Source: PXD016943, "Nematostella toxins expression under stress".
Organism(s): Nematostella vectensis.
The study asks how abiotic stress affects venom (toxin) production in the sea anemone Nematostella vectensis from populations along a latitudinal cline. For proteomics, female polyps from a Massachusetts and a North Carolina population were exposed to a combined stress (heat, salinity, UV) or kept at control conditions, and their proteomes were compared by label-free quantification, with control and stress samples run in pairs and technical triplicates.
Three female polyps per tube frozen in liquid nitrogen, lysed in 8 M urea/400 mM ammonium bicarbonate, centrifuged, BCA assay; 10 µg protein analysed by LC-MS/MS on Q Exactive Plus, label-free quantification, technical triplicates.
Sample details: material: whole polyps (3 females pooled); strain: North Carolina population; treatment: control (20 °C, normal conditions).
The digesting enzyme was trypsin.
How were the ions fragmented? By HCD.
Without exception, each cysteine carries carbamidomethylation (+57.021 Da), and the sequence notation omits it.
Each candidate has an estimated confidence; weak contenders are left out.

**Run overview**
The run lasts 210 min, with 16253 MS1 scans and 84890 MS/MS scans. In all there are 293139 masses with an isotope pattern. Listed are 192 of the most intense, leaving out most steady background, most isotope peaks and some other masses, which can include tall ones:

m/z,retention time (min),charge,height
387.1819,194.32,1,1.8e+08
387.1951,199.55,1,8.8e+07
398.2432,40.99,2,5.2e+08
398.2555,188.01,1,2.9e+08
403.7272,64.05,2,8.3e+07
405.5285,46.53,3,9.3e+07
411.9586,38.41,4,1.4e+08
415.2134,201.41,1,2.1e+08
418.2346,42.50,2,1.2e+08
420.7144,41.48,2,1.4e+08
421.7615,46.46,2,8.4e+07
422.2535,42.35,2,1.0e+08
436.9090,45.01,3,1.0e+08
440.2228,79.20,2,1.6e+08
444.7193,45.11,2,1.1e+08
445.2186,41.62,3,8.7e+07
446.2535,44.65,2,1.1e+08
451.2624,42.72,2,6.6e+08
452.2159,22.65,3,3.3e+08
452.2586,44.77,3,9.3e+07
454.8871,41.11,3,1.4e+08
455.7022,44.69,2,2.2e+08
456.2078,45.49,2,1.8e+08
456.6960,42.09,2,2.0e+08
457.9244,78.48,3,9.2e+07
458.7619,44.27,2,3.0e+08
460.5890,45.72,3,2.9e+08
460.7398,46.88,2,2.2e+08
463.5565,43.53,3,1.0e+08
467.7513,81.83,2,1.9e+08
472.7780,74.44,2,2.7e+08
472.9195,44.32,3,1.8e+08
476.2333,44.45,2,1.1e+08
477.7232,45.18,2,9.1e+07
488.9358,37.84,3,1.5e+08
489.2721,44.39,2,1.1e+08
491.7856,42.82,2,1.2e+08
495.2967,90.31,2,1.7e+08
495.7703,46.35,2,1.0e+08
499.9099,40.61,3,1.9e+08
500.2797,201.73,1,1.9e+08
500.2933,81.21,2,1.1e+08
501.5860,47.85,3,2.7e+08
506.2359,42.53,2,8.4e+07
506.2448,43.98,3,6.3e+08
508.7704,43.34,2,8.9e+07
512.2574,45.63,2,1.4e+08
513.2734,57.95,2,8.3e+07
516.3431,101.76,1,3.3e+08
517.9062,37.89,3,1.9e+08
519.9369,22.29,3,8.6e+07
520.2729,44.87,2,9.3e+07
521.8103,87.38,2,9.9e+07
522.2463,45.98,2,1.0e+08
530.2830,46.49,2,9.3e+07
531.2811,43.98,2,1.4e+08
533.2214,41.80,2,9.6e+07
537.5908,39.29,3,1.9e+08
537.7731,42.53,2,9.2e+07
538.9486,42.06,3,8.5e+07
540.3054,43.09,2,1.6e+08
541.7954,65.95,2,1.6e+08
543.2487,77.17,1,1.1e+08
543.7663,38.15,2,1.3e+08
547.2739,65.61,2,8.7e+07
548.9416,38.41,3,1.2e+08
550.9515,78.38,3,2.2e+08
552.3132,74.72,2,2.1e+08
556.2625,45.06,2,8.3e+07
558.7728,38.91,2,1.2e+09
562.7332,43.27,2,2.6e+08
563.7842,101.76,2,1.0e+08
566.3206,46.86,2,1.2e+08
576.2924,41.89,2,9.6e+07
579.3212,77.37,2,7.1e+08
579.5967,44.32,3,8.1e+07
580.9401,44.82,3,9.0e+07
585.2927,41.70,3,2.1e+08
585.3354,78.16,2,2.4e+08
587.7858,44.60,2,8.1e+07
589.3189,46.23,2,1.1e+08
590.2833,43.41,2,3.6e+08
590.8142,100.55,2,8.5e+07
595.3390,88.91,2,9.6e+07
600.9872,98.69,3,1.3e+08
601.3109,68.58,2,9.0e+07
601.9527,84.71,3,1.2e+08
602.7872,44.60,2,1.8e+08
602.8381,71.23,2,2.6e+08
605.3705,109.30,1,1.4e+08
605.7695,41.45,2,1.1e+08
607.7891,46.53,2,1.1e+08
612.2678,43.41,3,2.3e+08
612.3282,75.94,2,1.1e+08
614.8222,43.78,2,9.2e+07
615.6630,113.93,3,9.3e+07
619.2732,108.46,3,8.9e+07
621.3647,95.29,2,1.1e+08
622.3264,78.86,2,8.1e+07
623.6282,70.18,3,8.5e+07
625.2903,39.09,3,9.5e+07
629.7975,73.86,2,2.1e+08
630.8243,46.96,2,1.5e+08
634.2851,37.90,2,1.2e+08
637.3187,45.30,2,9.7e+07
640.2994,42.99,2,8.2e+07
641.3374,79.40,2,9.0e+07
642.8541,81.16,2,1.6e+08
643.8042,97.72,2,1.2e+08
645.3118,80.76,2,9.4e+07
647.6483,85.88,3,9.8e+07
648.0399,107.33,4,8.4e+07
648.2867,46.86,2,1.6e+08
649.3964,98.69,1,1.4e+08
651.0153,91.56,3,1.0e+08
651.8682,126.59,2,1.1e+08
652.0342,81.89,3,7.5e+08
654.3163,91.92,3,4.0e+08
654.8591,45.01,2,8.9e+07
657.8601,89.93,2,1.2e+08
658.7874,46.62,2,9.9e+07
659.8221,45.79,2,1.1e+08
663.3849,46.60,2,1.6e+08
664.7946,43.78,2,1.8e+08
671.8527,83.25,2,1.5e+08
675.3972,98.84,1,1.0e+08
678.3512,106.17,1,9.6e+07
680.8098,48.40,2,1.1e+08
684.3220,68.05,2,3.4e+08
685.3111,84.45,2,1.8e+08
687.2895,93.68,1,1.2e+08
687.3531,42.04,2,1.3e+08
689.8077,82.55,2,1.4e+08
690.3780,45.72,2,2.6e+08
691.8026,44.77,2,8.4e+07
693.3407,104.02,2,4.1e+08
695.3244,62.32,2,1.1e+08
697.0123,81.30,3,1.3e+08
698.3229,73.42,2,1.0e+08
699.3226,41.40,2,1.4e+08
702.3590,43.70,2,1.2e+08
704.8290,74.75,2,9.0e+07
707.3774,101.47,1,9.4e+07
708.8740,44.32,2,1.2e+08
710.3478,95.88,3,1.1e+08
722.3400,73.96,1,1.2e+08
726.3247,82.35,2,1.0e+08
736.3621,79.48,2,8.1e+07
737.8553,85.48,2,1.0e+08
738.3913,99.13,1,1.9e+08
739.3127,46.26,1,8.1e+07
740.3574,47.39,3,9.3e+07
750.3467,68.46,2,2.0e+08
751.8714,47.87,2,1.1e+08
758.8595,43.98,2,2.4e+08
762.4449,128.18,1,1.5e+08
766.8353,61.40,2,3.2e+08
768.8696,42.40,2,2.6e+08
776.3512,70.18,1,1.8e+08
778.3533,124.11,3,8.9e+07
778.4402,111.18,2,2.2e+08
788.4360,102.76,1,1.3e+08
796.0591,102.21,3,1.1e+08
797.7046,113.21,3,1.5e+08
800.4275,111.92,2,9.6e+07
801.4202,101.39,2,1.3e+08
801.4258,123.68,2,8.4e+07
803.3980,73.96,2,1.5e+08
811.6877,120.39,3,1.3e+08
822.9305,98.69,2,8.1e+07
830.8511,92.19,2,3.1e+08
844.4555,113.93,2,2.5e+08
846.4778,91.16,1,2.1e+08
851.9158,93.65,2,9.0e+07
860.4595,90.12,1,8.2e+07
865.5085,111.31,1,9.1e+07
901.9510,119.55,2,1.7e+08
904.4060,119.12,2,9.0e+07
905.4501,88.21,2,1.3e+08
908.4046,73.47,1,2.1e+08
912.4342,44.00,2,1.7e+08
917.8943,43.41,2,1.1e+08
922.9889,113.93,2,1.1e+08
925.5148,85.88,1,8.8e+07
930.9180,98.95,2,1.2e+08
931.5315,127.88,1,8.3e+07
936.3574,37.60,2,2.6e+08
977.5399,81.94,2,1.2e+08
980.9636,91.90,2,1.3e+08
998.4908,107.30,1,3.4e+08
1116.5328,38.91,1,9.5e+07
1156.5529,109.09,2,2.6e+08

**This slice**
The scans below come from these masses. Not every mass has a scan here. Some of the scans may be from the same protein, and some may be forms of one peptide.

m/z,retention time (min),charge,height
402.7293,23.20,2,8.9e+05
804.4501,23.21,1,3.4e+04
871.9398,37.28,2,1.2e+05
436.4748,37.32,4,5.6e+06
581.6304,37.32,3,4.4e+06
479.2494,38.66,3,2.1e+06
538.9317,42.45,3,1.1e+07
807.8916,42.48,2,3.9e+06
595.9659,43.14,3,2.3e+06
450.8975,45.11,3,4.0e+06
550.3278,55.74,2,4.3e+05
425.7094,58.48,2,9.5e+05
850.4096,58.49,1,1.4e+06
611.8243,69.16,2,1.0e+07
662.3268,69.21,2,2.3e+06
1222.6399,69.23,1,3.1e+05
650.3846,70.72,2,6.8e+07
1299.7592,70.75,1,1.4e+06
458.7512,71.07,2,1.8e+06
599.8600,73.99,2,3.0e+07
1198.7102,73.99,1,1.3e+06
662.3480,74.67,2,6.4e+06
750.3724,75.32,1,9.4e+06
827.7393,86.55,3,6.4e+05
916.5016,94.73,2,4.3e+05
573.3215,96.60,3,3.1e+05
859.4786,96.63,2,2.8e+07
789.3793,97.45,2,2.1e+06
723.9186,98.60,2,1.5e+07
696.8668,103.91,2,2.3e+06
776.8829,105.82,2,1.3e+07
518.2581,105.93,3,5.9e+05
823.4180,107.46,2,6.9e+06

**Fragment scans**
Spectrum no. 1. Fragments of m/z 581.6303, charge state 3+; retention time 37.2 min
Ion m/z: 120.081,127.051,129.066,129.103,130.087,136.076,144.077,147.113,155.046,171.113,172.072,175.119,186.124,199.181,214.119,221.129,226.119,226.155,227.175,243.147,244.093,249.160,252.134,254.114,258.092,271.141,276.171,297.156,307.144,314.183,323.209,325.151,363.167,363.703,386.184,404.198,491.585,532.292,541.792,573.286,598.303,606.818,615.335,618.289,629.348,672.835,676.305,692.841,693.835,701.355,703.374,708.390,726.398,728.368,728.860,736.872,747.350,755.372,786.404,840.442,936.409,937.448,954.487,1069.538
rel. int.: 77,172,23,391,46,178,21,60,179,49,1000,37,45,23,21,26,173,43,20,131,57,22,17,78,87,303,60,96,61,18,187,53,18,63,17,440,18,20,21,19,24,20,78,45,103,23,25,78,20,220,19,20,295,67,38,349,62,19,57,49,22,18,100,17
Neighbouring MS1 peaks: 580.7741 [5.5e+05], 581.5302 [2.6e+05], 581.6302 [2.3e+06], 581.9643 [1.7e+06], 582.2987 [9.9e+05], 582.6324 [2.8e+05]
Putative peptide: GNVAGDFKNNPPKPCK
Probability: 99%
Competing matches: none found
Protein: Elongation factor 1-alpha (NEMVEDRAFT_v1g247215, A7SSW8)
Marked peaks:
120.081 imm(F)
129.066 AG internal
129.103 y1-H2O
130.087 y1-NH3
144.077 a2
147.113 y1
155.046 b2-NH3
171.113 VA internal
172.072 b2
186.124 NV-CO internal
214.119 NV internal
226.155 PK internal
243.147 a3
244.093 AGD internal
254.114 b3-NH3
258.092 PC internal
271.141 b3
276.171 FK internal
307.144 y2
323.209 PPK internal
325.151 b4-NH3
363.703 y6^2
386.184 y3-H2O
404.198 y3
491.585 y13^3
532.292 y4
541.792 y9^2
606.818 y10-NH3^2
615.335 y10^2
629.348 y5
672.835 y11^2
692.841 y12-NH3^2
701.355 y12^2
726.398 y6
736.872 y13^2
786.404 y14^2
840.442 y7
954.487 y8

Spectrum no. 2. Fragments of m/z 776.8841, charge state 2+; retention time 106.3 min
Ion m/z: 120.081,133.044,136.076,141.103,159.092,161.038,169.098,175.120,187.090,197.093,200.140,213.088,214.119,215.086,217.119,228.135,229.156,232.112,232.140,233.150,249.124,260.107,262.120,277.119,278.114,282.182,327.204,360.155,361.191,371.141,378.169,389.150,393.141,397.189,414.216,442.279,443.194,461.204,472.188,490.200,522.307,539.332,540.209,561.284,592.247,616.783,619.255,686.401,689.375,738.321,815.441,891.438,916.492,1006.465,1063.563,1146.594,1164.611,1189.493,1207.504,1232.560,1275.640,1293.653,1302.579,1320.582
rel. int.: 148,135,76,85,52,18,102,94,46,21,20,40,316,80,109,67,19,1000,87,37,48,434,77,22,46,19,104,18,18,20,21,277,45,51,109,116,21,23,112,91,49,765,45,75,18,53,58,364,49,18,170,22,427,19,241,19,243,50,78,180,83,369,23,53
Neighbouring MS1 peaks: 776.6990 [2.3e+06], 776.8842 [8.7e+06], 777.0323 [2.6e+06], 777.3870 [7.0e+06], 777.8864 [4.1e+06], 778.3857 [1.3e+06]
Putative peptide: CVETFTEFPPLGR
Probability: 99%
Competing matches: none found
Protein: Elongation factor 1-alpha (NEMVEDRAFT_v1g247215, A7SSW8)
Marked peaks:
120.081 imm(F)
133.044 a1
175.120 y1
232.112 a2
232.140 y2
249.124 TF internal
260.107 b2
277.119 EF internal
360.155 ETF-H2O internal
371.141 b3-H2O
378.169 ETF internal
389.150 b3
442.279 y4
472.188 b4-H2O
490.200 b4
522.307 y5-NH3
539.332 y5
619.255 b5-H2O
686.401 y6
738.321 b6
815.441 y7
916.492 y8
1063.563 y9
1146.594 y10-H2O
1164.611 y10
1275.640 y11-H2O
1293.653 y11

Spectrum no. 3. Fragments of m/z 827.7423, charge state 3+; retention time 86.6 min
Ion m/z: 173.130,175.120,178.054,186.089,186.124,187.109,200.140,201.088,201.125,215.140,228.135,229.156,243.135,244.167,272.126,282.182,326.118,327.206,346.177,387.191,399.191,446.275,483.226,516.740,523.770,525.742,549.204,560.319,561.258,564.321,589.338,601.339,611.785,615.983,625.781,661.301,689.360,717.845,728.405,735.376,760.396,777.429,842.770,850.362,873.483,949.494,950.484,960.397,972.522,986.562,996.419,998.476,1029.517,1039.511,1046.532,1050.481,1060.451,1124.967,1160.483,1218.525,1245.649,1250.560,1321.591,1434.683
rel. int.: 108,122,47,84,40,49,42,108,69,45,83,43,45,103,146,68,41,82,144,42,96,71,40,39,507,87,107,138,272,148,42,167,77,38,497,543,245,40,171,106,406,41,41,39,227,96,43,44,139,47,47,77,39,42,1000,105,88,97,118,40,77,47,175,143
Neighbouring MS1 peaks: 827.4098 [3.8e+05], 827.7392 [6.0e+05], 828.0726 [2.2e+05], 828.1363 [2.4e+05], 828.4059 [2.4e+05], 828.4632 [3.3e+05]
Putative peptide: SVEMHHESLAEALPGDNVGFNVK with an M+1 precursor
Probability: 90%
Competing matches: none found
Protein: Elongation factor 1-alpha (NEMVEDRAFT_v1g247215, A7SSW8)
Marked peaks:
173.130 SL-CO internal
187.109 b2
201.088 AE internal
201.125 SL internal
229.156 y2-NH3
272.126 AEA internal
282.182 ALP internal
483.226 PGDNV internal
516.740 b9-H2O^2
523.770 y10^2
525.742 b9^2
561.258 b10^2
564.321 y5
625.781 b11^2
661.301 b12^2
717.845 b13^2
760.396 y7-NH3
777.429 y7
850.362 b7
949.494 y9
1029.517 y10-NH3
1046.532 y10
1050.481 b9
1250.560 b11
1321.591 b12
1434.683 b13

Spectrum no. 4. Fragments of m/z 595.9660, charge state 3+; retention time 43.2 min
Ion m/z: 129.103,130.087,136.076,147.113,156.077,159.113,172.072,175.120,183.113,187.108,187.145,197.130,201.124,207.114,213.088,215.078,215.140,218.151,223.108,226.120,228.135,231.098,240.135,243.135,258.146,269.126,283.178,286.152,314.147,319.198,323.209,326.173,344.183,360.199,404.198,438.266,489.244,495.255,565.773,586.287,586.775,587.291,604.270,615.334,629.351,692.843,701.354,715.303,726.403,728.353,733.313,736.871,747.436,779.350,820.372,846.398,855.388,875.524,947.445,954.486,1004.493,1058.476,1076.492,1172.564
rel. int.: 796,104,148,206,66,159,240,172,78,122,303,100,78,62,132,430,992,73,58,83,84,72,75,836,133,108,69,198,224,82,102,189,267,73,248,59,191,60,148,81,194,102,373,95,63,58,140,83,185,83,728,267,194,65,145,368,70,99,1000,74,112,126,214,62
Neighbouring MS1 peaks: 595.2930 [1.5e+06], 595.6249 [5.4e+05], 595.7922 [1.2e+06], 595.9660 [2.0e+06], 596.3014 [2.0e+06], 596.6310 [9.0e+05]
Relative to scan 1, the neutral mass is about 43.01 Da heavier. Shared peaks include scan 1's y1, y3, y5, y6, y8, y10^2, y12^2 and y13^2. Moved by the same mass: scan 1's b2 to 215.078, b3 to 314.147.
Putative peptide: (+43.01)-GNVAGDFKNNPPKPCK
Probability: 80%
Competing matches: something unlisted - 20%
Protein: Elongation factor 1-alpha (NEMVEDRAFT_v1g247215, A7SSW8), if the peptide is right
Marked peaks:
129.103 y1-H2O
130.087 y1-NH3
147.113 y1
215.078 b2
286.152 a3
314.147 b3
404.198 y3
615.334 y10^2
629.351 y5
692.843 y12-NH3^2
701.354 y12^2
726.403 y6
728.353 y13-NH3^2
736.871 y13^2
954.486 y8

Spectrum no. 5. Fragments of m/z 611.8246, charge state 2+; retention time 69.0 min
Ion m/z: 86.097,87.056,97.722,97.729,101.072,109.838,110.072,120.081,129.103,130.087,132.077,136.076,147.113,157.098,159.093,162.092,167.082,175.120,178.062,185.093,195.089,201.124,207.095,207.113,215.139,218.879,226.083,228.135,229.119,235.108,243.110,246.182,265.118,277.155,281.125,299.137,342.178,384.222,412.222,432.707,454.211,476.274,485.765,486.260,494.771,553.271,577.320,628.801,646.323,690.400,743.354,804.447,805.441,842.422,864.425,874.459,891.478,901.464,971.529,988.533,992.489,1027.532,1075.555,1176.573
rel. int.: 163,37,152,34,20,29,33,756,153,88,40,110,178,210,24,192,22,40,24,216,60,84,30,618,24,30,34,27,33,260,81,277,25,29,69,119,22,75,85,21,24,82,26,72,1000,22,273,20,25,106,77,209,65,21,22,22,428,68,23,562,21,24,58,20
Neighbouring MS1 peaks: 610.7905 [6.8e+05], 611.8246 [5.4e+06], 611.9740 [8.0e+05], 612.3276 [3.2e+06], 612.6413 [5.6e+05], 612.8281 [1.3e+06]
Putative peptide: FSPSNITTEVK
Probability: 99%
Competing matches: none found
Protein: Elongation factor 1-alpha (NEMVEDRAFT_v1g247215, A7SSW8)
Marked peaks:
86.097 imm(L/I)
87.056 imm(N)
120.081 imm(F)
129.103 y1-H2O
130.087 y1-NH3
147.113 y1
157.098 SP-CO internal
167.082 SP-H2O internal
185.093 SP internal
201.124 EV-CO internal
207.113 a2
215.139 IT internal
228.135 NI internal
229.119 EV internal
235.108 b2
246.182 y2
281.125 PSN-H2O internal
299.137 PSN internal
412.222 PSNI internal
476.274 y4
485.765 y9-H2O^2
486.260 y9-NH3^2
494.771 y9^2
577.320 y5
646.323 b6
690.400 y6
804.447 y7
874.459 y8-NH3
891.478 y8
988.533 y9

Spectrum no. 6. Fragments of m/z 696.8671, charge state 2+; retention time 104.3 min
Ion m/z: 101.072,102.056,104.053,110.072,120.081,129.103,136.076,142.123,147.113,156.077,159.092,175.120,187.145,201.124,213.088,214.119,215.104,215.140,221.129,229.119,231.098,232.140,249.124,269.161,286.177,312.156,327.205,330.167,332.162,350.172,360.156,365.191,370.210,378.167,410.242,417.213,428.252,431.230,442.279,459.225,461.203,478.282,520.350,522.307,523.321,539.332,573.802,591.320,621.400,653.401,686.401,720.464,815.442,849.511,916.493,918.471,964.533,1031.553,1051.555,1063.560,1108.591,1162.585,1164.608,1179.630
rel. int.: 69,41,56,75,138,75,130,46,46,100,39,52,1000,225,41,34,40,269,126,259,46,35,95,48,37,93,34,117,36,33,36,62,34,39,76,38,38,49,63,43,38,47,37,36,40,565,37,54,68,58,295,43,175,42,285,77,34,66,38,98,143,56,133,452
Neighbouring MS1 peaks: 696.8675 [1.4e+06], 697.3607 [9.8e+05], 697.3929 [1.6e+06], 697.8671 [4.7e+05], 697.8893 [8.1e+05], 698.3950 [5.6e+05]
Relative to scan 2, this peptide measures about 160.03 Da lighter. Recurring here: scan 2's y2, y4, y5, y6, y7, y8, y9 and y10. Moved by the same mass: that scan's b3 to 229.119 (b2 here), b4 to 330.167 (b3 here).
Putative peptide: VETFTEFPPLGR
Probability: 99%
Competing matches: none found
Protein: Elongation factor 1-alpha (NEMVEDRAFT_v1g247215, A7SSW8)
Marked peaks:
102.056 imm(E)
120.081 imm(F)
175.120 y1
201.124 a2
229.119 b2
232.140 y2
312.156 b3-H2O
330.167 b3
332.162 TFT-H2O internal
350.172 TFT internal
360.156 ETF-H2O internal
378.167 ETF internal
442.279 y4
459.225 b4-H2O
522.307 y5-NH3
539.332 y5
573.802 y10-H2O^2
686.401 y6
815.442 y7
916.493 y8
1063.560 y9
1164.608 y10

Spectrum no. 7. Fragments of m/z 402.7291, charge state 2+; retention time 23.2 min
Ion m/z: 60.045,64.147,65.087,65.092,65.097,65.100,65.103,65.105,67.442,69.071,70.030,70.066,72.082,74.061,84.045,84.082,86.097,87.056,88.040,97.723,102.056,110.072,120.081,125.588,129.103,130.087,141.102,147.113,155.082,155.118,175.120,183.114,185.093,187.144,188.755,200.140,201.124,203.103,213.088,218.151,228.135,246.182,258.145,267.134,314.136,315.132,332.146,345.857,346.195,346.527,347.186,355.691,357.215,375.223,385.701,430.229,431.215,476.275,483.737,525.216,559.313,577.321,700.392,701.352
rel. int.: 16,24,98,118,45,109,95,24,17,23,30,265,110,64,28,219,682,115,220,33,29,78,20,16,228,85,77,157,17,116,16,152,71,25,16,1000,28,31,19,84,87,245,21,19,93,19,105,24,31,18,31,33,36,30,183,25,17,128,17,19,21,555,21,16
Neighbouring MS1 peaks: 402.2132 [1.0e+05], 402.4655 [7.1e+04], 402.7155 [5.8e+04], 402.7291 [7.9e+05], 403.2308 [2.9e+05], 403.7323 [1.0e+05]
Relative to scan 5, this peptide measures about 418.19 Da lighter. Shared peaks include that scan's y1, y2, y4 and y5. Moved by the same mass: that scan's b6 to 228.135 (b2 here).
Putative peptide: NITTEVK
Probability: 98%
Competing matches: none found
Protein: Elongation factor 1-alpha (NEMVEDRAFT_v1g247215, A7SSW8)
Marked peaks:
72.082 imm(V)
74.061 imm(T)
84.045 imm(E-H2O)
84.082 imm(K-NH3)
86.097 imm(L/I)
87.056 a1
102.056 imm(E)
129.103 y1-H2O
130.087 y1-NH3
147.113 y1
185.093 TT-H2O internal
200.140 a2
203.103 TT internal
228.135 b2
246.182 y2
314.136 TTE-H2O internal
332.146 TTE internal
357.215 y3-H2O
375.223 y3
430.229 b4
431.215 TTEV internal
476.275 y4
559.313 y5-H2O
577.321 y5

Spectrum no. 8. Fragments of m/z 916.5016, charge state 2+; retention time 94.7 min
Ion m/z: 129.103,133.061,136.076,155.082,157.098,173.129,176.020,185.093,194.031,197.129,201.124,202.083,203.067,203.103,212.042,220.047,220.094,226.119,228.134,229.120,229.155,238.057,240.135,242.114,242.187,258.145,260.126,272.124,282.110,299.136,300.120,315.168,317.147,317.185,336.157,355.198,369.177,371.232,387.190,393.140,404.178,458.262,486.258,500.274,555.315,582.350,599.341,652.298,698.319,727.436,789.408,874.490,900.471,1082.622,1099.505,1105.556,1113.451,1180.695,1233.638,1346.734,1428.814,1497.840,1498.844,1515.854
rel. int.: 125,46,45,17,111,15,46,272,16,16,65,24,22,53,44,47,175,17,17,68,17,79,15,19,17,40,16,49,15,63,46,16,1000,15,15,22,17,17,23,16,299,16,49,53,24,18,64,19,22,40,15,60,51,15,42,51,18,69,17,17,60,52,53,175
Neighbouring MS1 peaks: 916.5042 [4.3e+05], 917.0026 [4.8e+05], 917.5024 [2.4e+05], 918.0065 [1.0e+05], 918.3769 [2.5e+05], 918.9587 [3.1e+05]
Putative peptide: VETGVLKPGTVVTFSPSN
Probability: 99%
Competing matches: none found
Protein: Elongation factor 1-alpha (NEMVEDRAFT_v1g247215, A7SSW8)
Marked peaks:
129.103 GV-CO internal
133.061 y1
155.082 PG internal
157.098 GV internal
185.093 SP internal
201.124 a2
202.083 y2-H2O
203.067 y2-NH3
220.094 y2
229.120 b2
240.135 TGV-H2O internal
242.187 LK internal
258.145 TGV internal
272.124 SPS internal
299.136 y3-H2O
300.120 y3-NH3
317.147 y3
336.157 TFS internal
355.198 PGTV internal
369.177 b4-H2O
371.232 TGVL internal
387.190 b4
404.178 y4
458.262 a5
486.258 b5
555.315 PGTVVT internal
599.341 b6
652.298 y6
727.436 b7
1105.556 y11
1180.695 b12
1233.638 y12
1346.734 y13
1428.814 b14
1497.840 b15-H2O
1498.844 b15-H2O+i
1515.854 b15

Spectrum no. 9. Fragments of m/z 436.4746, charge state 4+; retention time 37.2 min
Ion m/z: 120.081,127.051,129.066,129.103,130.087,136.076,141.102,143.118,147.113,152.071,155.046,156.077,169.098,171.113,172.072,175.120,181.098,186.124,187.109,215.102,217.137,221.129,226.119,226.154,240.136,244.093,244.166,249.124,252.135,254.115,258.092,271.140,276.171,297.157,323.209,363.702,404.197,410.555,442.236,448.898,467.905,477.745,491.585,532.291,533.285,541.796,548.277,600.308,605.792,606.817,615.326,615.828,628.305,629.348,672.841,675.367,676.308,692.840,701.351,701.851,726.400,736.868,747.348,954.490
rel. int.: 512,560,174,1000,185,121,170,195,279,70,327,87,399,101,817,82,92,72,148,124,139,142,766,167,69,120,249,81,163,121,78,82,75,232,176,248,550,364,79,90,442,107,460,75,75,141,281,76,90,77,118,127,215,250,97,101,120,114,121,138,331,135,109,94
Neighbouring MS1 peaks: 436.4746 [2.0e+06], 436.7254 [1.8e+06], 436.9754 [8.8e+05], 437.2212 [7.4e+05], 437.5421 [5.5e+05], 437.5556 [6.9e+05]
The same neutral mass as scan 1, in a different charge state and at about the same time. Recurring here: that scan's y6^2, y8, y9^2, y10^2, y11^2, y12^2, y13^2 and y13^3.
Putative peptide: GNVAGDFKNNPPKPCK
Probability: 99%
Competing matches: none found
Protein: Elongation factor 1-alpha (NEMVEDRAFT_v1g247215, A7SSW8)
Marked peaks:
120.081 imm(F)
129.066 AG internal
129.103 y1-H2O
130.087 y1-NH3
143.118 VA-CO internal
147.113 y1
155.046 b2-NH3
171.113 VA internal
172.072 b2
226.154 PK internal
244.093 AGD internal
254.115 b3-NH3
258.092 PC internal
271.140 b3
276.171 FK internal
323.209 PPK internal
363.702 y6^2
404.197 y3
410.555 y10^3
448.898 y11^3
467.905 y12^3
477.745 y8^2
491.585 y13^3
532.291 y4
533.285 y9-NH3^2
541.796 y9^2
606.817 y10-NH3^2
615.326 y10^2
615.828 y10^2+i
629.348 y5
672.841 y11^2
692.840 y12-NH3^2
701.351 y12^2
701.851 y12^2+i
726.400 y6
736.868 y13^2
954.490 y8

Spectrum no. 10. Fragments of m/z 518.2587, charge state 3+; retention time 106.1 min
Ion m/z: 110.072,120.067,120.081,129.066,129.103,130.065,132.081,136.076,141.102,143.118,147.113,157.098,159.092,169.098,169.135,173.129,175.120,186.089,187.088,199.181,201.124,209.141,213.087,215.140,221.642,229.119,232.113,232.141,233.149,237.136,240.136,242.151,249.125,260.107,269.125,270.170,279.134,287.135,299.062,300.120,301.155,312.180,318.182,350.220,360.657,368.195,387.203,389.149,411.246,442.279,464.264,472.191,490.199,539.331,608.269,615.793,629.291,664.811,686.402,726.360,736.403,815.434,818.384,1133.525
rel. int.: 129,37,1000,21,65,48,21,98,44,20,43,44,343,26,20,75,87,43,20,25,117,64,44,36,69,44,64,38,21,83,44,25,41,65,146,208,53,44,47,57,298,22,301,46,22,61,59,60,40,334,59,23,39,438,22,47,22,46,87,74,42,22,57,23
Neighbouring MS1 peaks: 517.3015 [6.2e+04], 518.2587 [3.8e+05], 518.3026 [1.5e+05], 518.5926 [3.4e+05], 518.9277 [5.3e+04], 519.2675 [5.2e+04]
Same neutral mass as scan 2, in a different charge state and at about the same time. Recurring here: that scan's b2, b3, b4, y1, y2, y4, y5 and y6.
Putative peptide: CVETFTEFPPLGR
Probability: 99%
Competing matches: none found
Protein: Elongation factor 1-alpha (NEMVEDRAFT_v1g247215, A7SSW8)
Marked peaks:
120.081 imm(F)
175.120 y1
201.124 VE-CO internal
221.642 y4^2
229.119 VE internal
232.113 a2
232.141 y2
249.125 TF internal
260.107 b2
270.170 y5^2
389.149 b3
442.279 y4
472.191 b4-H2O
490.199 b4
539.331 y5
686.402 y6

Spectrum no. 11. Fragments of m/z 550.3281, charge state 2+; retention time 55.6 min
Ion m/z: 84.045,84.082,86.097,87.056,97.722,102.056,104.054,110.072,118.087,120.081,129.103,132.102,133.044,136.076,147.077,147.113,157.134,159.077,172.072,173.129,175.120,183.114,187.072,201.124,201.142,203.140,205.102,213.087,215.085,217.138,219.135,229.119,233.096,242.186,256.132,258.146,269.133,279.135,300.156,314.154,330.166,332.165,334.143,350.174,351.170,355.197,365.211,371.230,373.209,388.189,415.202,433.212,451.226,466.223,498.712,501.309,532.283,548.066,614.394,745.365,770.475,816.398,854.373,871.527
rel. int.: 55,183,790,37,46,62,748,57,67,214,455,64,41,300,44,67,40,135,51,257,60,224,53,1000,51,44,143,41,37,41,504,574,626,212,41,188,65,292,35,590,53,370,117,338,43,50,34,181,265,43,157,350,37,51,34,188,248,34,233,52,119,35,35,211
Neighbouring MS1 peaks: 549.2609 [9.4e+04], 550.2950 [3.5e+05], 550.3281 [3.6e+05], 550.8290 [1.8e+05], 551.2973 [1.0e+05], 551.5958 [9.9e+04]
Compared with scan 8, the neutral mass is about 732.35 Da lighter. Shared peaks include scan 8's b2. Moved by the same mass: scan 8's y11 to 373.209 (y4 here), y13 to 614.394 (y6 here).
Putative peptide: VETGVLKPGTV
Probability: 99%
Competing matches: none found
Protein: Elongation factor 1-alpha (NEMVEDRAFT_v1g247215, A7SSW8)
Marked peaks:
84.045 imm(E-H2O)
84.082 imm(K-NH3)
86.097 imm(L/I)
102.056 imm(E)
118.087 y1
201.124 a2
219.135 y2
229.119 b2
256.132 PGT internal
258.146 y3-H2O
330.166 b3
355.197 y4-H2O
371.230 TGVL internal
373.209 y4
501.309 y5
614.394 y6
770.475 y8
871.527 y9

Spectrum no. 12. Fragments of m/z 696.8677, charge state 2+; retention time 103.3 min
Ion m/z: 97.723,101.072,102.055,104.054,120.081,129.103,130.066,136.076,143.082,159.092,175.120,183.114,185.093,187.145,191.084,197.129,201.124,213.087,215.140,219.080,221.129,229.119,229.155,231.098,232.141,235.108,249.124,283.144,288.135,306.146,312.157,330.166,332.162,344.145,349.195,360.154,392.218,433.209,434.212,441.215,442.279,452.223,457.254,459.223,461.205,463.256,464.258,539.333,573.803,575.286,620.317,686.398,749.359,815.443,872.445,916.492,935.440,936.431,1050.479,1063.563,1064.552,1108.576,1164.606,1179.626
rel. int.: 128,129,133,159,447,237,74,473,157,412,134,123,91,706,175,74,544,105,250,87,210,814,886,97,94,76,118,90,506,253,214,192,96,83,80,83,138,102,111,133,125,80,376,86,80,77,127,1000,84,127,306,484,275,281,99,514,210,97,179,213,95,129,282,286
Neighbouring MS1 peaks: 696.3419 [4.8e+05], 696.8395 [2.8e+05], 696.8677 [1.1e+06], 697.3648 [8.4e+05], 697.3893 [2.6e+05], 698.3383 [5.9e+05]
Same precursor as scan 6. Recurring here: scan 6's y2, y4, y5, y6, y7, y8, y9 and y10.
Putative peptide: VETFTEFPPLGR
Probability: 99%
Competing matches: none found
Protein: Elongation factor 1-alpha (NEMVEDRAFT_v1g247215, A7SSW8)
Marked peaks:
102.055 imm(E)
120.081 imm(F)
175.120 y1
201.124 a2
229.119 b2
232.141 y2
312.157 b3-H2O
330.166 b3
442.279 y4
459.223 b4-H2O
539.333 y5
573.803 y10-H2O^2
686.398 y6
815.443 y7
916.492 y8
1063.563 y9
1164.606 y10

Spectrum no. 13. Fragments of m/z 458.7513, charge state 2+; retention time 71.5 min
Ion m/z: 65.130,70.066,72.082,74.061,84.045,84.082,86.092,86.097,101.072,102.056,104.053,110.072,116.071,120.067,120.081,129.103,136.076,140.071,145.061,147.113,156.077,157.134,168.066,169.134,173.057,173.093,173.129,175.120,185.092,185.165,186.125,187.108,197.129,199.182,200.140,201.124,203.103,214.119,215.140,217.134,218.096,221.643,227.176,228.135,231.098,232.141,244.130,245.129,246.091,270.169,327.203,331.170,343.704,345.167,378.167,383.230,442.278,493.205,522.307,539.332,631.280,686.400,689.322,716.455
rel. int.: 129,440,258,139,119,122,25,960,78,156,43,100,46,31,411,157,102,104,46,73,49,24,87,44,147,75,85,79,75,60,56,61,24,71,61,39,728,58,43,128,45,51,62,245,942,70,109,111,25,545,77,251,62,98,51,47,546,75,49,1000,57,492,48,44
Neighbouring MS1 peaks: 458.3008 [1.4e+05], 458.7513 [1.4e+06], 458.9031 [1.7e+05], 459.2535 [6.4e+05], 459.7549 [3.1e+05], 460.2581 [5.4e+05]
Compared with scan 6, this peptide measures about 476.23 Da lighter. Recurring here: scan 6's y1, y2, y4, y5 and y6.
Putative peptide: TEFPPLGR
Probability: 95%
Competing matches: none found
Protein: Elongation factor 1-alpha (NEMVEDRAFT_v1g247215, A7SSW8)
Marked peaks:
70.066 imm(P)
74.061 a1
84.045 imm(E-H2O)
86.097 imm(L/I)
102.056 imm(E)
120.081 imm(F)
175.120 y1
203.103 a2
217.134 FP-CO internal
221.643 y4^2
231.098 b2
232.141 y2
245.129 FP internal
270.169 y5^2
343.704 y6^2
378.167 b3
442.278 y4
522.307 y5-NH3
539.332 y5
686.400 y6

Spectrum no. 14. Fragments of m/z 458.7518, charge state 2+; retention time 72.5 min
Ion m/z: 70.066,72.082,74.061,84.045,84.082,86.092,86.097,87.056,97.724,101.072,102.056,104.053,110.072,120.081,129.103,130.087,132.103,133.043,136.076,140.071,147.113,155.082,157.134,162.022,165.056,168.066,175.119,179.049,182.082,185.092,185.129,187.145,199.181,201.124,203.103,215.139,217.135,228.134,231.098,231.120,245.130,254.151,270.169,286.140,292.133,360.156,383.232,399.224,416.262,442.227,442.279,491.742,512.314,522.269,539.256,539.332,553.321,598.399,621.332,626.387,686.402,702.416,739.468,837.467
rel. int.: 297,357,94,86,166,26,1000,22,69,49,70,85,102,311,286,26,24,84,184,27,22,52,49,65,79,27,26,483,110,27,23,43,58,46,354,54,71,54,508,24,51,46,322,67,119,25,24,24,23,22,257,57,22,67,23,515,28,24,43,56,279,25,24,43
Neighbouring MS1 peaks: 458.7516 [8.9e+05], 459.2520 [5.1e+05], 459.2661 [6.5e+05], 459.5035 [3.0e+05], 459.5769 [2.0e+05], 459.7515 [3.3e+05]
Same precursor as scan 13. Recurring here: that scan's b2, y1, y4, y5, y5^2 and y6.
Putative peptide: TEFPPLGR
Probability: 95%
Competing matches: none found
Protein: Elongation factor 1-alpha (NEMVEDRAFT_v1g247215, A7SSW8)
Marked peaks:
70.066 imm(P)
74.061 a1
84.045 imm(E-H2O)
86.097 imm(L/I)
102.056 imm(E)
120.081 imm(F)
175.119 y1
203.103 a2
217.135 FP-CO internal
231.098 b2
245.130 FP internal
270.169 y5^2
360.156 b3-H2O
399.224 y7-H2O^2
442.279 y4
539.332 y5
686.402 y6

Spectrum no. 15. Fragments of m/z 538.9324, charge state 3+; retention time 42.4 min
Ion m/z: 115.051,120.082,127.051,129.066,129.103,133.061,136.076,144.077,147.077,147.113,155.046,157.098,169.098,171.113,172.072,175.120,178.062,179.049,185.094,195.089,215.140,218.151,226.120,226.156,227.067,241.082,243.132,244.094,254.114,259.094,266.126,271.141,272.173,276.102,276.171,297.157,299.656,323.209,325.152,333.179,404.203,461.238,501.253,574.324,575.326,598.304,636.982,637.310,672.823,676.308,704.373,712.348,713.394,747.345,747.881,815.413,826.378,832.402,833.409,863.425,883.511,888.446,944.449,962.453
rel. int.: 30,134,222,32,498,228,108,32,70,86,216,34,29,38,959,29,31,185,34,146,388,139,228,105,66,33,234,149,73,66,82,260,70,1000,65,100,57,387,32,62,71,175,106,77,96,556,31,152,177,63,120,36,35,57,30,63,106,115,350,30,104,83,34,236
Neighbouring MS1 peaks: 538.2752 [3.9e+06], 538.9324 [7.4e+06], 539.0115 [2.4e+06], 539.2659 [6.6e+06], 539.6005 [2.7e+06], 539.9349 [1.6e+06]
Compared with scan 1, this peptide measures about 128.09 Da lighter. The peaks in common include scan 1's b2 and b3. Shifted by that mass, divided by the ion's charge: scan 1's y2 to 179.049 (y1 here), y3 to 276.102 (y2 here), y5 to 501.253 (y4 here), y6 to 598.304 (y5 here), y6^2 to 299.656 (y5^2 here).
Putative peptide: GNVAGDFKNNPPKPC
Probability: 99%
Competing matches: none found
Protein: Elongation factor 1-alpha (NEMVEDRAFT_v1g247215, A7SSW8)
Marked peaks:
120.082 imm(F)
129.066 AG internal
144.077 a2
155.046 b2-NH3
171.113 VA internal
172.072 b2
179.049 y1
226.156 PK internal
244.094 AGD internal
254.114 b3-NH3
271.141 b3
276.102 y2
276.171 FK internal
299.656 y5^2
323.209 PPK internal
325.152 b4-NH3
501.253 y4
598.304 y5
637.310 y11^2
672.823 y12^2
712.348 y6

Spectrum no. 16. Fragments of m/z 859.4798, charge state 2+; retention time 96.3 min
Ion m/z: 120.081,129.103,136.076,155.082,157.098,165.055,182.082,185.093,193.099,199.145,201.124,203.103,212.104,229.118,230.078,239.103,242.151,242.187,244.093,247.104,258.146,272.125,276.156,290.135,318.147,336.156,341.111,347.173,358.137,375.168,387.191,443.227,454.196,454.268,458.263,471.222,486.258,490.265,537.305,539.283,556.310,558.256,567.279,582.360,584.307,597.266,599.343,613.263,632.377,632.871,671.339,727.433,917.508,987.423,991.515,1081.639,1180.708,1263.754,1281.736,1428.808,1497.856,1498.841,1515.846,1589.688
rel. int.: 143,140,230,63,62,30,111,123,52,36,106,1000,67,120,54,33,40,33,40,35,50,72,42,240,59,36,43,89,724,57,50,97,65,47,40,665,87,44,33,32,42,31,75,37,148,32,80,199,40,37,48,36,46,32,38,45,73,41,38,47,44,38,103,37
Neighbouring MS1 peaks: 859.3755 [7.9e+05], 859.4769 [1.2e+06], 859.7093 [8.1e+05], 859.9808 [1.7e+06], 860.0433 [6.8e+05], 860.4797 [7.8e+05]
Compared with scan 8, the neutral mass is about 114.04 Da lighter. Shared peaks include that scan's b2, b4, b5, b6, b7, b12, b14 and b15. Moved by the same mass: scan 8's y3 to 203.103 (y2 here), y4 to 290.135 (y3 here), y11 to 991.515 (y10 here).
Putative peptide: VETGVLKPGTVVTFSPS
Probability: 99%
Competing matches: none found
Protein: Elongation factor 1-alpha (NEMVEDRAFT_v1g247215, A7SSW8)
Marked peaks:
120.081 imm(F)
129.103 GV-CO internal
155.082 PG internal
157.098 GV internal
185.093 y2-H2O
199.145 VV internal
201.124 a2
203.103 y2
229.118 b2
242.187 LK internal
258.146 TGV internal
272.125 y3-H2O
290.135 y3
318.147 TFS-H2O internal
336.156 TFS internal
387.191 b4
454.268 PGTVV internal
458.263 a5
486.258 b5
599.343 b6
632.377 b13-H2O^2
632.871 b13-NH3^2
727.433 b7
991.515 y10
1081.639 b11
1180.708 b12
1263.754 b13-H2O
1281.736 b13
1428.808 b14
1497.856 b15-H2O
1498.841 b15-NH3
1515.846 b15

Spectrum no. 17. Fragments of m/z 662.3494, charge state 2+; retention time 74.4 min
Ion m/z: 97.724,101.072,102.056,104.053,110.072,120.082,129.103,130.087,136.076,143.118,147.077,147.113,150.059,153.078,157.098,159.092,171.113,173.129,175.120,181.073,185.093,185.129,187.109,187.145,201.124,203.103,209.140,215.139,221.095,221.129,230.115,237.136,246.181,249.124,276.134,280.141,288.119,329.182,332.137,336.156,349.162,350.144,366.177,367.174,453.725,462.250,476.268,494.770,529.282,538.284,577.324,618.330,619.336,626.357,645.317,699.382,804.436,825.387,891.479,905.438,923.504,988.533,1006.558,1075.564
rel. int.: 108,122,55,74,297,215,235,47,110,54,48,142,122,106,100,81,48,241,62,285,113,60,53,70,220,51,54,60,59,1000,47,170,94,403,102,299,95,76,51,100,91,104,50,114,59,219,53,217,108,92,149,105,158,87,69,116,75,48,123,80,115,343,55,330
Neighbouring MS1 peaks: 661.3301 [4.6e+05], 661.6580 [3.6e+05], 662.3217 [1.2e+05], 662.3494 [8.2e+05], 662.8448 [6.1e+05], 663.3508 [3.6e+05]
Relative to scan 5, the neutral mass is about 101.05 Da heavier. The peaks in common include scan 5's y1, y2, y4, y5, y8, y9 and y9^2. Shifted by that mass: scan 5's b2 to 336.156 (b3 here).
Putative peptide: TFSPSNITTEVK
Probability: 99%
Competing matches: none found
Protein: Elongation factor 1-alpha (NEMVEDRAFT_v1g247215, A7SSW8)
Marked peaks:
102.056 imm(E)
120.082 imm(F)
129.103 y1-H2O
130.087 y1-NH3
147.113 y1
157.098 SP-CO internal
185.093 SP internal
187.145 IT-CO internal
203.103 TT internal
215.139 IT internal
221.129 a2
246.181 y2
249.124 b2
329.182 NIT internal
336.156 b3
476.268 y4
494.770 y9^2
529.282 y10-H2O^2
538.284 y10^2
577.324 y5
891.479 y8
988.533 y9
1075.564 y10

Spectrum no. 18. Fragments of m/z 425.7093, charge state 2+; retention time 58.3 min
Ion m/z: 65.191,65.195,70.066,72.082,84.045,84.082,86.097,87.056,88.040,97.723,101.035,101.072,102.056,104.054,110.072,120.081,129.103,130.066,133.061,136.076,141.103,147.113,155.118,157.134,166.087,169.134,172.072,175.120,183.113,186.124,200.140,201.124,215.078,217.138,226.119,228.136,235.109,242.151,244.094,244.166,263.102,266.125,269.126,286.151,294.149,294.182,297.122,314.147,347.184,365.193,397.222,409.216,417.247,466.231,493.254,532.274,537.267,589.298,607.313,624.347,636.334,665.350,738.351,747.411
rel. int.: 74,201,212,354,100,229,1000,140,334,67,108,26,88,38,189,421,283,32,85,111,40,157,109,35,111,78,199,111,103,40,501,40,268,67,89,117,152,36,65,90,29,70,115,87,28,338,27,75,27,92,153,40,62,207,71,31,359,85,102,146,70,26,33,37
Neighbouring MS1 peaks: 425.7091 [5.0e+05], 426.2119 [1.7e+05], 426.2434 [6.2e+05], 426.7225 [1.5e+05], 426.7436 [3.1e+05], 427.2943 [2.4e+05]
Putative peptide: (+43.01)-GNVAGDFK
Probability: 85%
Competing matches: something unlisted - 15%
Protein: Elongation factor 1-alpha (NEMVEDRAFT_v1g247215, A7SSW8)
Marked peaks:
72.082 imm(V)
84.082 imm(K-NH3)
87.056 imm(N)
88.040 imm(D)
101.035 b1
120.081 imm(F)
129.103 y1-H2O
147.113 y1
215.078 b2
228.136 VAG internal
244.094 AGD internal
286.151 a3
294.182 y2
297.122 b3-NH3
314.147 b3
466.231 y4
537.267 y5
636.334 y6

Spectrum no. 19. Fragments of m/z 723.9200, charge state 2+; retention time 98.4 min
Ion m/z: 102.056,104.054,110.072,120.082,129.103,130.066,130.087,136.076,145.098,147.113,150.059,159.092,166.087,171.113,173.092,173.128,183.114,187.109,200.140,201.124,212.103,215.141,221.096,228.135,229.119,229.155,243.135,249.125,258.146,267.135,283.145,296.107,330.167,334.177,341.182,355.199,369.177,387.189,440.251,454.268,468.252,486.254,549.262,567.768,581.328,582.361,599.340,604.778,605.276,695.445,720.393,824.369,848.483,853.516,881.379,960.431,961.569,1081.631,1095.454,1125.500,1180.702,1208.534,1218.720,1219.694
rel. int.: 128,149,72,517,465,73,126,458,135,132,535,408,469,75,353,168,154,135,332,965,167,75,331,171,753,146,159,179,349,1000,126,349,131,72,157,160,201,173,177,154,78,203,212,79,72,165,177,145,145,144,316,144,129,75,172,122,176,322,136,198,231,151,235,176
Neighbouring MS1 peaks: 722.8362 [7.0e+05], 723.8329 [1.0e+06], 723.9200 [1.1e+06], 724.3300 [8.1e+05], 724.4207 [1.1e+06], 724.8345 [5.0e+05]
Against scan 16, the neutral mass is about 271.12 Da lighter. Shared peaks include scan 16's b2, b4, b5, b6, b11 and b12. Moved by the same mass: that scan's y10 to 720.393 (y7 here).
Putative peptide: VETGVLKPGTVVTF
Probability: 99%
Competing matches: none found
Protein: Elongation factor 1-alpha (NEMVEDRAFT_v1g247215, A7SSW8)
Marked peaks:
102.056 imm(E)
120.082 imm(F)
166.087 y1
201.124 a2
229.119 b2
249.125 y2-H2O
258.146 TGV internal
267.135 y2
330.167 b3
355.199 PGTV internal
369.177 b4-H2O
387.189 b4
454.268 PGTVV internal
468.252 b5-H2O
486.254 b5
581.328 b6-H2O
599.340 b6
720.393 y7
848.483 y8
961.569 y9
1081.631 b11
1180.702 b12
1218.720 y12

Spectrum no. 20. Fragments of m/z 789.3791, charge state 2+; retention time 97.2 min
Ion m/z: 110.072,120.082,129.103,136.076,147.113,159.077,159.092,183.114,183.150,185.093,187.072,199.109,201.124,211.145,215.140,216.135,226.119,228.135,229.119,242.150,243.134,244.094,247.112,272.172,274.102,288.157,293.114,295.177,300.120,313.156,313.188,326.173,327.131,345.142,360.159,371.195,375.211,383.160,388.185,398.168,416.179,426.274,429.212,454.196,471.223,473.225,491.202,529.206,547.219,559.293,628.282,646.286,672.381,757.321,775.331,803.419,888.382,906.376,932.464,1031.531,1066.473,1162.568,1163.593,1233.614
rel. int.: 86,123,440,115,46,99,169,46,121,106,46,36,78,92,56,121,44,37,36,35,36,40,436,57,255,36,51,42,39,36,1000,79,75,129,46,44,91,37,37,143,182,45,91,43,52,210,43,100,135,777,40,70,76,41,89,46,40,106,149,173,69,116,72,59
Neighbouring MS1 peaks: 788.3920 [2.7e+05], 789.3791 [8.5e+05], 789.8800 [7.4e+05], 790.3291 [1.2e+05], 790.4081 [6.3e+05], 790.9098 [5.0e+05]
Putative peptide: TGDAAMVEMIPSKPM
Probability: 99%
Competing matches: none found
Protein: Elongation factor 1-alpha (NEMVEDRAFT_v1g247215, A7SSW8)
Marked peaks:
159.077 b2
183.150 IP-CO internal
185.093 PS internal
187.072 DA internal
201.124 VE-CO internal
211.145 IP internal
216.135 SK internal
229.119 VE internal
244.094 GDA internal
247.112 y2
274.102 b3
295.177 PSK-H2O internal
313.188 PSK internal
327.131 b4-H2O
345.142 b4
360.159 MVE internal
375.211 y3
388.185 a5
398.168 b5-H2O
416.179 b5
426.274 IPSK internal
491.202 MVEM internal
529.206 b6-H2O
547.219 b6
559.293 y5
628.282 b7-H2O
646.286 b7
672.381 y6
757.321 b8-H2O
775.331 b8
803.419 y7
906.376 b9
932.464 y8
1031.531 y9
1162.568 y10
1233.614 y11

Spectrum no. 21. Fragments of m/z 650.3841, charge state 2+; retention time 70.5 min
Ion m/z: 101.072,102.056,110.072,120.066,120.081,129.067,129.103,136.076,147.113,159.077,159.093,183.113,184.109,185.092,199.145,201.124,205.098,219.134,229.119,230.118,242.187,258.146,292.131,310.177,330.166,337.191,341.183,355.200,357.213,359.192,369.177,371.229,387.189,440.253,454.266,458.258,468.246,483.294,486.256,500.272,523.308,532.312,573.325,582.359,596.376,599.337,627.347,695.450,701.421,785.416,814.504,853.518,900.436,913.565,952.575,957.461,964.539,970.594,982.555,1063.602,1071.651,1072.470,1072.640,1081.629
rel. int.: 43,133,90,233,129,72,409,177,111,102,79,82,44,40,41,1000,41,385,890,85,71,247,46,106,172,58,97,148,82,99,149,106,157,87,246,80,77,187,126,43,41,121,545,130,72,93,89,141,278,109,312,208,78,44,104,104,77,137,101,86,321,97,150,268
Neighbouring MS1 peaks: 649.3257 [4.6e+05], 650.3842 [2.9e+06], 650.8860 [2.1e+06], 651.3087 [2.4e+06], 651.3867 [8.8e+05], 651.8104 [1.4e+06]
Relative to scan 19, the neutral mass is about 147.07 Da lighter. Recurring here: that scan's b2, b3, b4, b5, b6 and b11. Moved by the same mass: scan 19's y2 to 120.066 (y1 here), y7 to 573.325 (y6 here), y8 to 701.421 (y7 here), y9 to 814.504 (y8 here), y12 to 1071.651 (y11 here).
Putative peptide: VETGVLKPGTVVT
Probability: 99%
Competing matches: none found
Protein: Elongation factor 1-alpha (NEMVEDRAFT_v1g247215, A7SSW8)
Marked peaks:
102.056 y1-H2O
120.066 y1
159.077 TG internal
199.145 VV internal
201.124 a2
219.134 y2
229.119 b2
242.187 LK internal
258.146 TGV internal
330.166 b3
355.200 PGTV internal
357.213 GTVV internal
359.192 a4
369.177 b4-H2O
371.229 TGVL internal
387.189 b4
454.266 PGTVV internal
458.258 y5-H2O
468.246 b5-H2O
486.256 b5
532.312 b11-H2O^2
573.325 y6
599.337 b6
701.421 y7
814.504 y8
913.565 y9
952.575 y10-H2O
964.539 b10-H2O
970.594 y10
982.555 b10
1071.651 y11
1081.629 b11

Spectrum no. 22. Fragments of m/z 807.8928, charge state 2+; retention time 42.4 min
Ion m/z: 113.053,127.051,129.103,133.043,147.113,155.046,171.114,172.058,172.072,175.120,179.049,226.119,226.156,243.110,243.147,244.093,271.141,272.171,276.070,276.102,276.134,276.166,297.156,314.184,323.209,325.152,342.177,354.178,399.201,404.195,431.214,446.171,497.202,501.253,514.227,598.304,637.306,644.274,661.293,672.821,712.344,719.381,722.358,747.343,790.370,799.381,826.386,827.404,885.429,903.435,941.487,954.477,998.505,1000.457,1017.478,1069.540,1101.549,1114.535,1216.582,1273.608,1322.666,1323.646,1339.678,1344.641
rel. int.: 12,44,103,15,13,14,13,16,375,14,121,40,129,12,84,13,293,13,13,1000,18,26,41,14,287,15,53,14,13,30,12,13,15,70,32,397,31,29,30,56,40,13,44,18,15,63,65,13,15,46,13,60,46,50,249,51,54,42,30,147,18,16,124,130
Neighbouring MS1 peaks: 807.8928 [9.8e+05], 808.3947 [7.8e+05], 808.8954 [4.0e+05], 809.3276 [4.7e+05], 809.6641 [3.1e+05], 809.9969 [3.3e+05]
The same neutral mass as scan 15, at another charge and at about the same time. Recurring here: that scan's b3, y1, y2, y4, y5, y6, y11^2 and y12^2.
Putative peptide: GNVAGDFKNNPPKPC
Probability: 99%
Competing matches: none found
Protein: Elongation factor 1-alpha (NEMVEDRAFT_v1g247215, A7SSW8)
Marked peaks:
133.043 imm(C(cam))
155.046 b2-NH3
171.114 VA internal
172.072 b2
179.049 y1
226.156 PK internal
243.147 a3
244.093 AGD internal
271.141 b3
276.102 y2
314.184 a4
323.209 PPK internal
325.152 b4-NH3
342.177 b4
399.201 b5
404.195 y3
497.202 b6-NH3
501.253 y4
514.227 b6
598.304 y5
637.306 y11^2
644.274 b7-NH3
661.293 b7
672.821 y12^2
712.344 y6
722.358 y13^2
799.381 parent-NH3^2
826.386 y7
885.429 b9-H2O
903.435 b9
954.477 y8
1000.457 b10-NH3
1017.478 b10
1101.549 y9
1114.535 b11
1216.582 y10
1273.608 y11
1339.678 b13
1344.641 y12

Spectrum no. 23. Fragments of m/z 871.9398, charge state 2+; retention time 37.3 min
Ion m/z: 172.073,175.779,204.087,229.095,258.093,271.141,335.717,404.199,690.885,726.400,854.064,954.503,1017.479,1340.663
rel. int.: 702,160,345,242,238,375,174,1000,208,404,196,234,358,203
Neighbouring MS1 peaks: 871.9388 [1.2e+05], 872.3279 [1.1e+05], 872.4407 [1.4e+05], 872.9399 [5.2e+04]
The same neutral mass as scan 1, at another charge and at about the same time. Shared peaks include scan 1's b2, b3, y3 and y6.
Putative peptide: GNVAGDFKNNPPKPCK
Probability: 90%
Competing matches: none found
Protein: Elongation factor 1-alpha (NEMVEDRAFT_v1g247215, A7SSW8)
Marked peaks:
172.073 b2
229.095 NN internal
258.093 PC internal
271.141 b3
404.199 y3
726.400 y6
1017.479 b10

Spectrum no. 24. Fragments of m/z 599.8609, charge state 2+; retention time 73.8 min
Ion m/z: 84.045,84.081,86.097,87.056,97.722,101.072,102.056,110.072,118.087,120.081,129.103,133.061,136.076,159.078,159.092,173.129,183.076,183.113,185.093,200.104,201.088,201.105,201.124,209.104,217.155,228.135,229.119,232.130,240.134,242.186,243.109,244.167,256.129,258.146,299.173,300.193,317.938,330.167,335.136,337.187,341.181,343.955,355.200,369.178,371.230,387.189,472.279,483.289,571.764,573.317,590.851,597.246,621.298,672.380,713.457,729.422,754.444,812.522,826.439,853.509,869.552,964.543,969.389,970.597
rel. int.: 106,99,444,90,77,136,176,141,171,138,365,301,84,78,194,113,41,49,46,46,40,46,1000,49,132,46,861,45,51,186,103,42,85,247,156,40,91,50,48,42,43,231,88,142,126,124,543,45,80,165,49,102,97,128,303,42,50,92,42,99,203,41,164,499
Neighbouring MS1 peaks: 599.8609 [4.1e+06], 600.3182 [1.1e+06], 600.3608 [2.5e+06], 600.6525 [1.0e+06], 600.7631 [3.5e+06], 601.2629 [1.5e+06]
Relative to scan 11, the neutral mass is about 99.07 Da heavier. Shared peaks include scan 11's b2, b3 and y1. Shifted by that mass: that scan's y4 to 472.279 (y5 here), y6 to 713.457 (y7 here), y8 to 869.552 (y9 here), y9 to 970.597 (y10 here).
Putative peptide: VETGVLKPGTVV
Probability: 99%
Competing matches: none found
Protein: Elongation factor 1-alpha (NEMVEDRAFT_v1g247215, A7SSW8)
Marked peaks:
84.045 imm(E-H2O)
84.081 imm(K-NH3)
86.097 imm(L/I)
102.056 imm(E)
118.087 y1
159.078 TG internal
201.124 a2
217.155 y2
229.119 b2
240.134 TGV-H2O internal
242.186 LK internal
256.129 PGT internal
258.146 TGV internal
300.193 y3-H2O
330.167 b3
355.200 PGTV internal
369.178 b4-H2O
371.230 TGVL internal
387.189 b4
472.279 y5
590.851 parent-H2O^2
713.457 y7
812.522 y8
869.552 y9
964.543 b10-H2O
970.597 y10

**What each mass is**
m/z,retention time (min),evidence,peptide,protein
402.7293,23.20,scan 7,NITTEVK,Elongation factor 1-alpha (A7SSW8)
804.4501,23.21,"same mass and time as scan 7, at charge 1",NITTEVK,Elongation factor 1-alpha (A7SSW8)
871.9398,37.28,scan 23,GNVAGDFKNNPPKPCK,Elongation factor 1-alpha (A7SSW8)
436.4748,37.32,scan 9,GNVAGDFKNNPPKPCK,Elongation factor 1-alpha (A7SSW8)
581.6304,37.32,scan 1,GNVAGDFKNNPPKPCK,Elongation factor 1-alpha (A7SSW8)
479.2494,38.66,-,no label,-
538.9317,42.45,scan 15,GNVAGDFKNNPPKPC,Elongation factor 1-alpha (A7SSW8)
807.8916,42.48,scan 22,GNVAGDFKNNPPKPC,Elongation factor 1-alpha (A7SSW8)
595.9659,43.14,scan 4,(+43.01)-GNVAGDFKNNPPKPCK (uncertain),"Elongation factor 1-alpha (A7SSW8), if the peptide is right"
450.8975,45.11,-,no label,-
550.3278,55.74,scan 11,VETGVLKPGTV,Elongation factor 1-alpha (A7SSW8)
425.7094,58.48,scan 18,(+43.01)-GNVAGDFK,Elongation factor 1-alpha (A7SSW8)
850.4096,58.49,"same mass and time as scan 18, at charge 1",(+43.01)-GNVAGDFK,Elongation factor 1-alpha (A7SSW8)
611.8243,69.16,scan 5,FSPSNITTEVK,Elongation factor 1-alpha (A7SSW8)
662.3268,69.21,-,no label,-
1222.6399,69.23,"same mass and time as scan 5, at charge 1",FSPSNITTEVK,Elongation factor 1-alpha (A7SSW8)
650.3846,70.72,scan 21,VETGVLKPGTVVT,Elongation factor 1-alpha (A7SSW8)
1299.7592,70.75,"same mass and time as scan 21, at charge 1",VETGVLKPGTVVT,Elongation factor 1-alpha (A7SSW8)
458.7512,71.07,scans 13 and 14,TEFPPLGR,Elongation factor 1-alpha (A7SSW8)
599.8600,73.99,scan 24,VETGVLKPGTVV,Elongation factor 1-alpha (A7SSW8)
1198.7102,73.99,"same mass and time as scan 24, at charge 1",VETGVLKPGTVV,Elongation factor 1-alpha (A7SSW8)
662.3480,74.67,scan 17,TFSPSNITTEVK,Elongation factor 1-alpha (A7SSW8)
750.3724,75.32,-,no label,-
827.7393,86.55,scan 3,SVEMHHESLAEALPGDNVGFNVK with an M+1 precursor,Elongation factor 1-alpha (A7SSW8)
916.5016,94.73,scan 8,VETGVLKPGTVVTFSPSN,Elongation factor 1-alpha (A7SSW8)
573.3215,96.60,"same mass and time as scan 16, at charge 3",VETGVLKPGTVVTFSPS,Elongation factor 1-alpha (A7SSW8)
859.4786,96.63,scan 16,VETGVLKPGTVVTFSPS,Elongation factor 1-alpha (A7SSW8)
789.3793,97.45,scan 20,TGDAAMVEMIPSKPM,Elongation factor 1-alpha (A7SSW8)
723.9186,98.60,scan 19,VETGVLKPGTVVTF,Elongation factor 1-alpha (A7SSW8)
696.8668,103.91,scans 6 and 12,VETFTEFPPLGR,Elongation factor 1-alpha (A7SSW8)
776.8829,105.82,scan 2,CVETFTEFPPLGR,Elongation factor 1-alpha (A7SSW8)
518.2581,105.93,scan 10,CVETFTEFPPLGR,Elongation factor 1-alpha (A7SSW8)
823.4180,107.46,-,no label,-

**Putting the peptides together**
- Scans 1, 2, 3, 5, 6, 7, 8, 9, 10, 11, 12, 13, 14, 15, 16, 17, 18, 19, 20, 21, 22, 23 and 24: 17 peptides of Elongation factor 1-alpha (NEMVEDRAFT_v1g247215, A7SSW8). These scans cover residues 273-319, 329-344 and 402-429 of its 472 residues. Scan 4 may belong here too.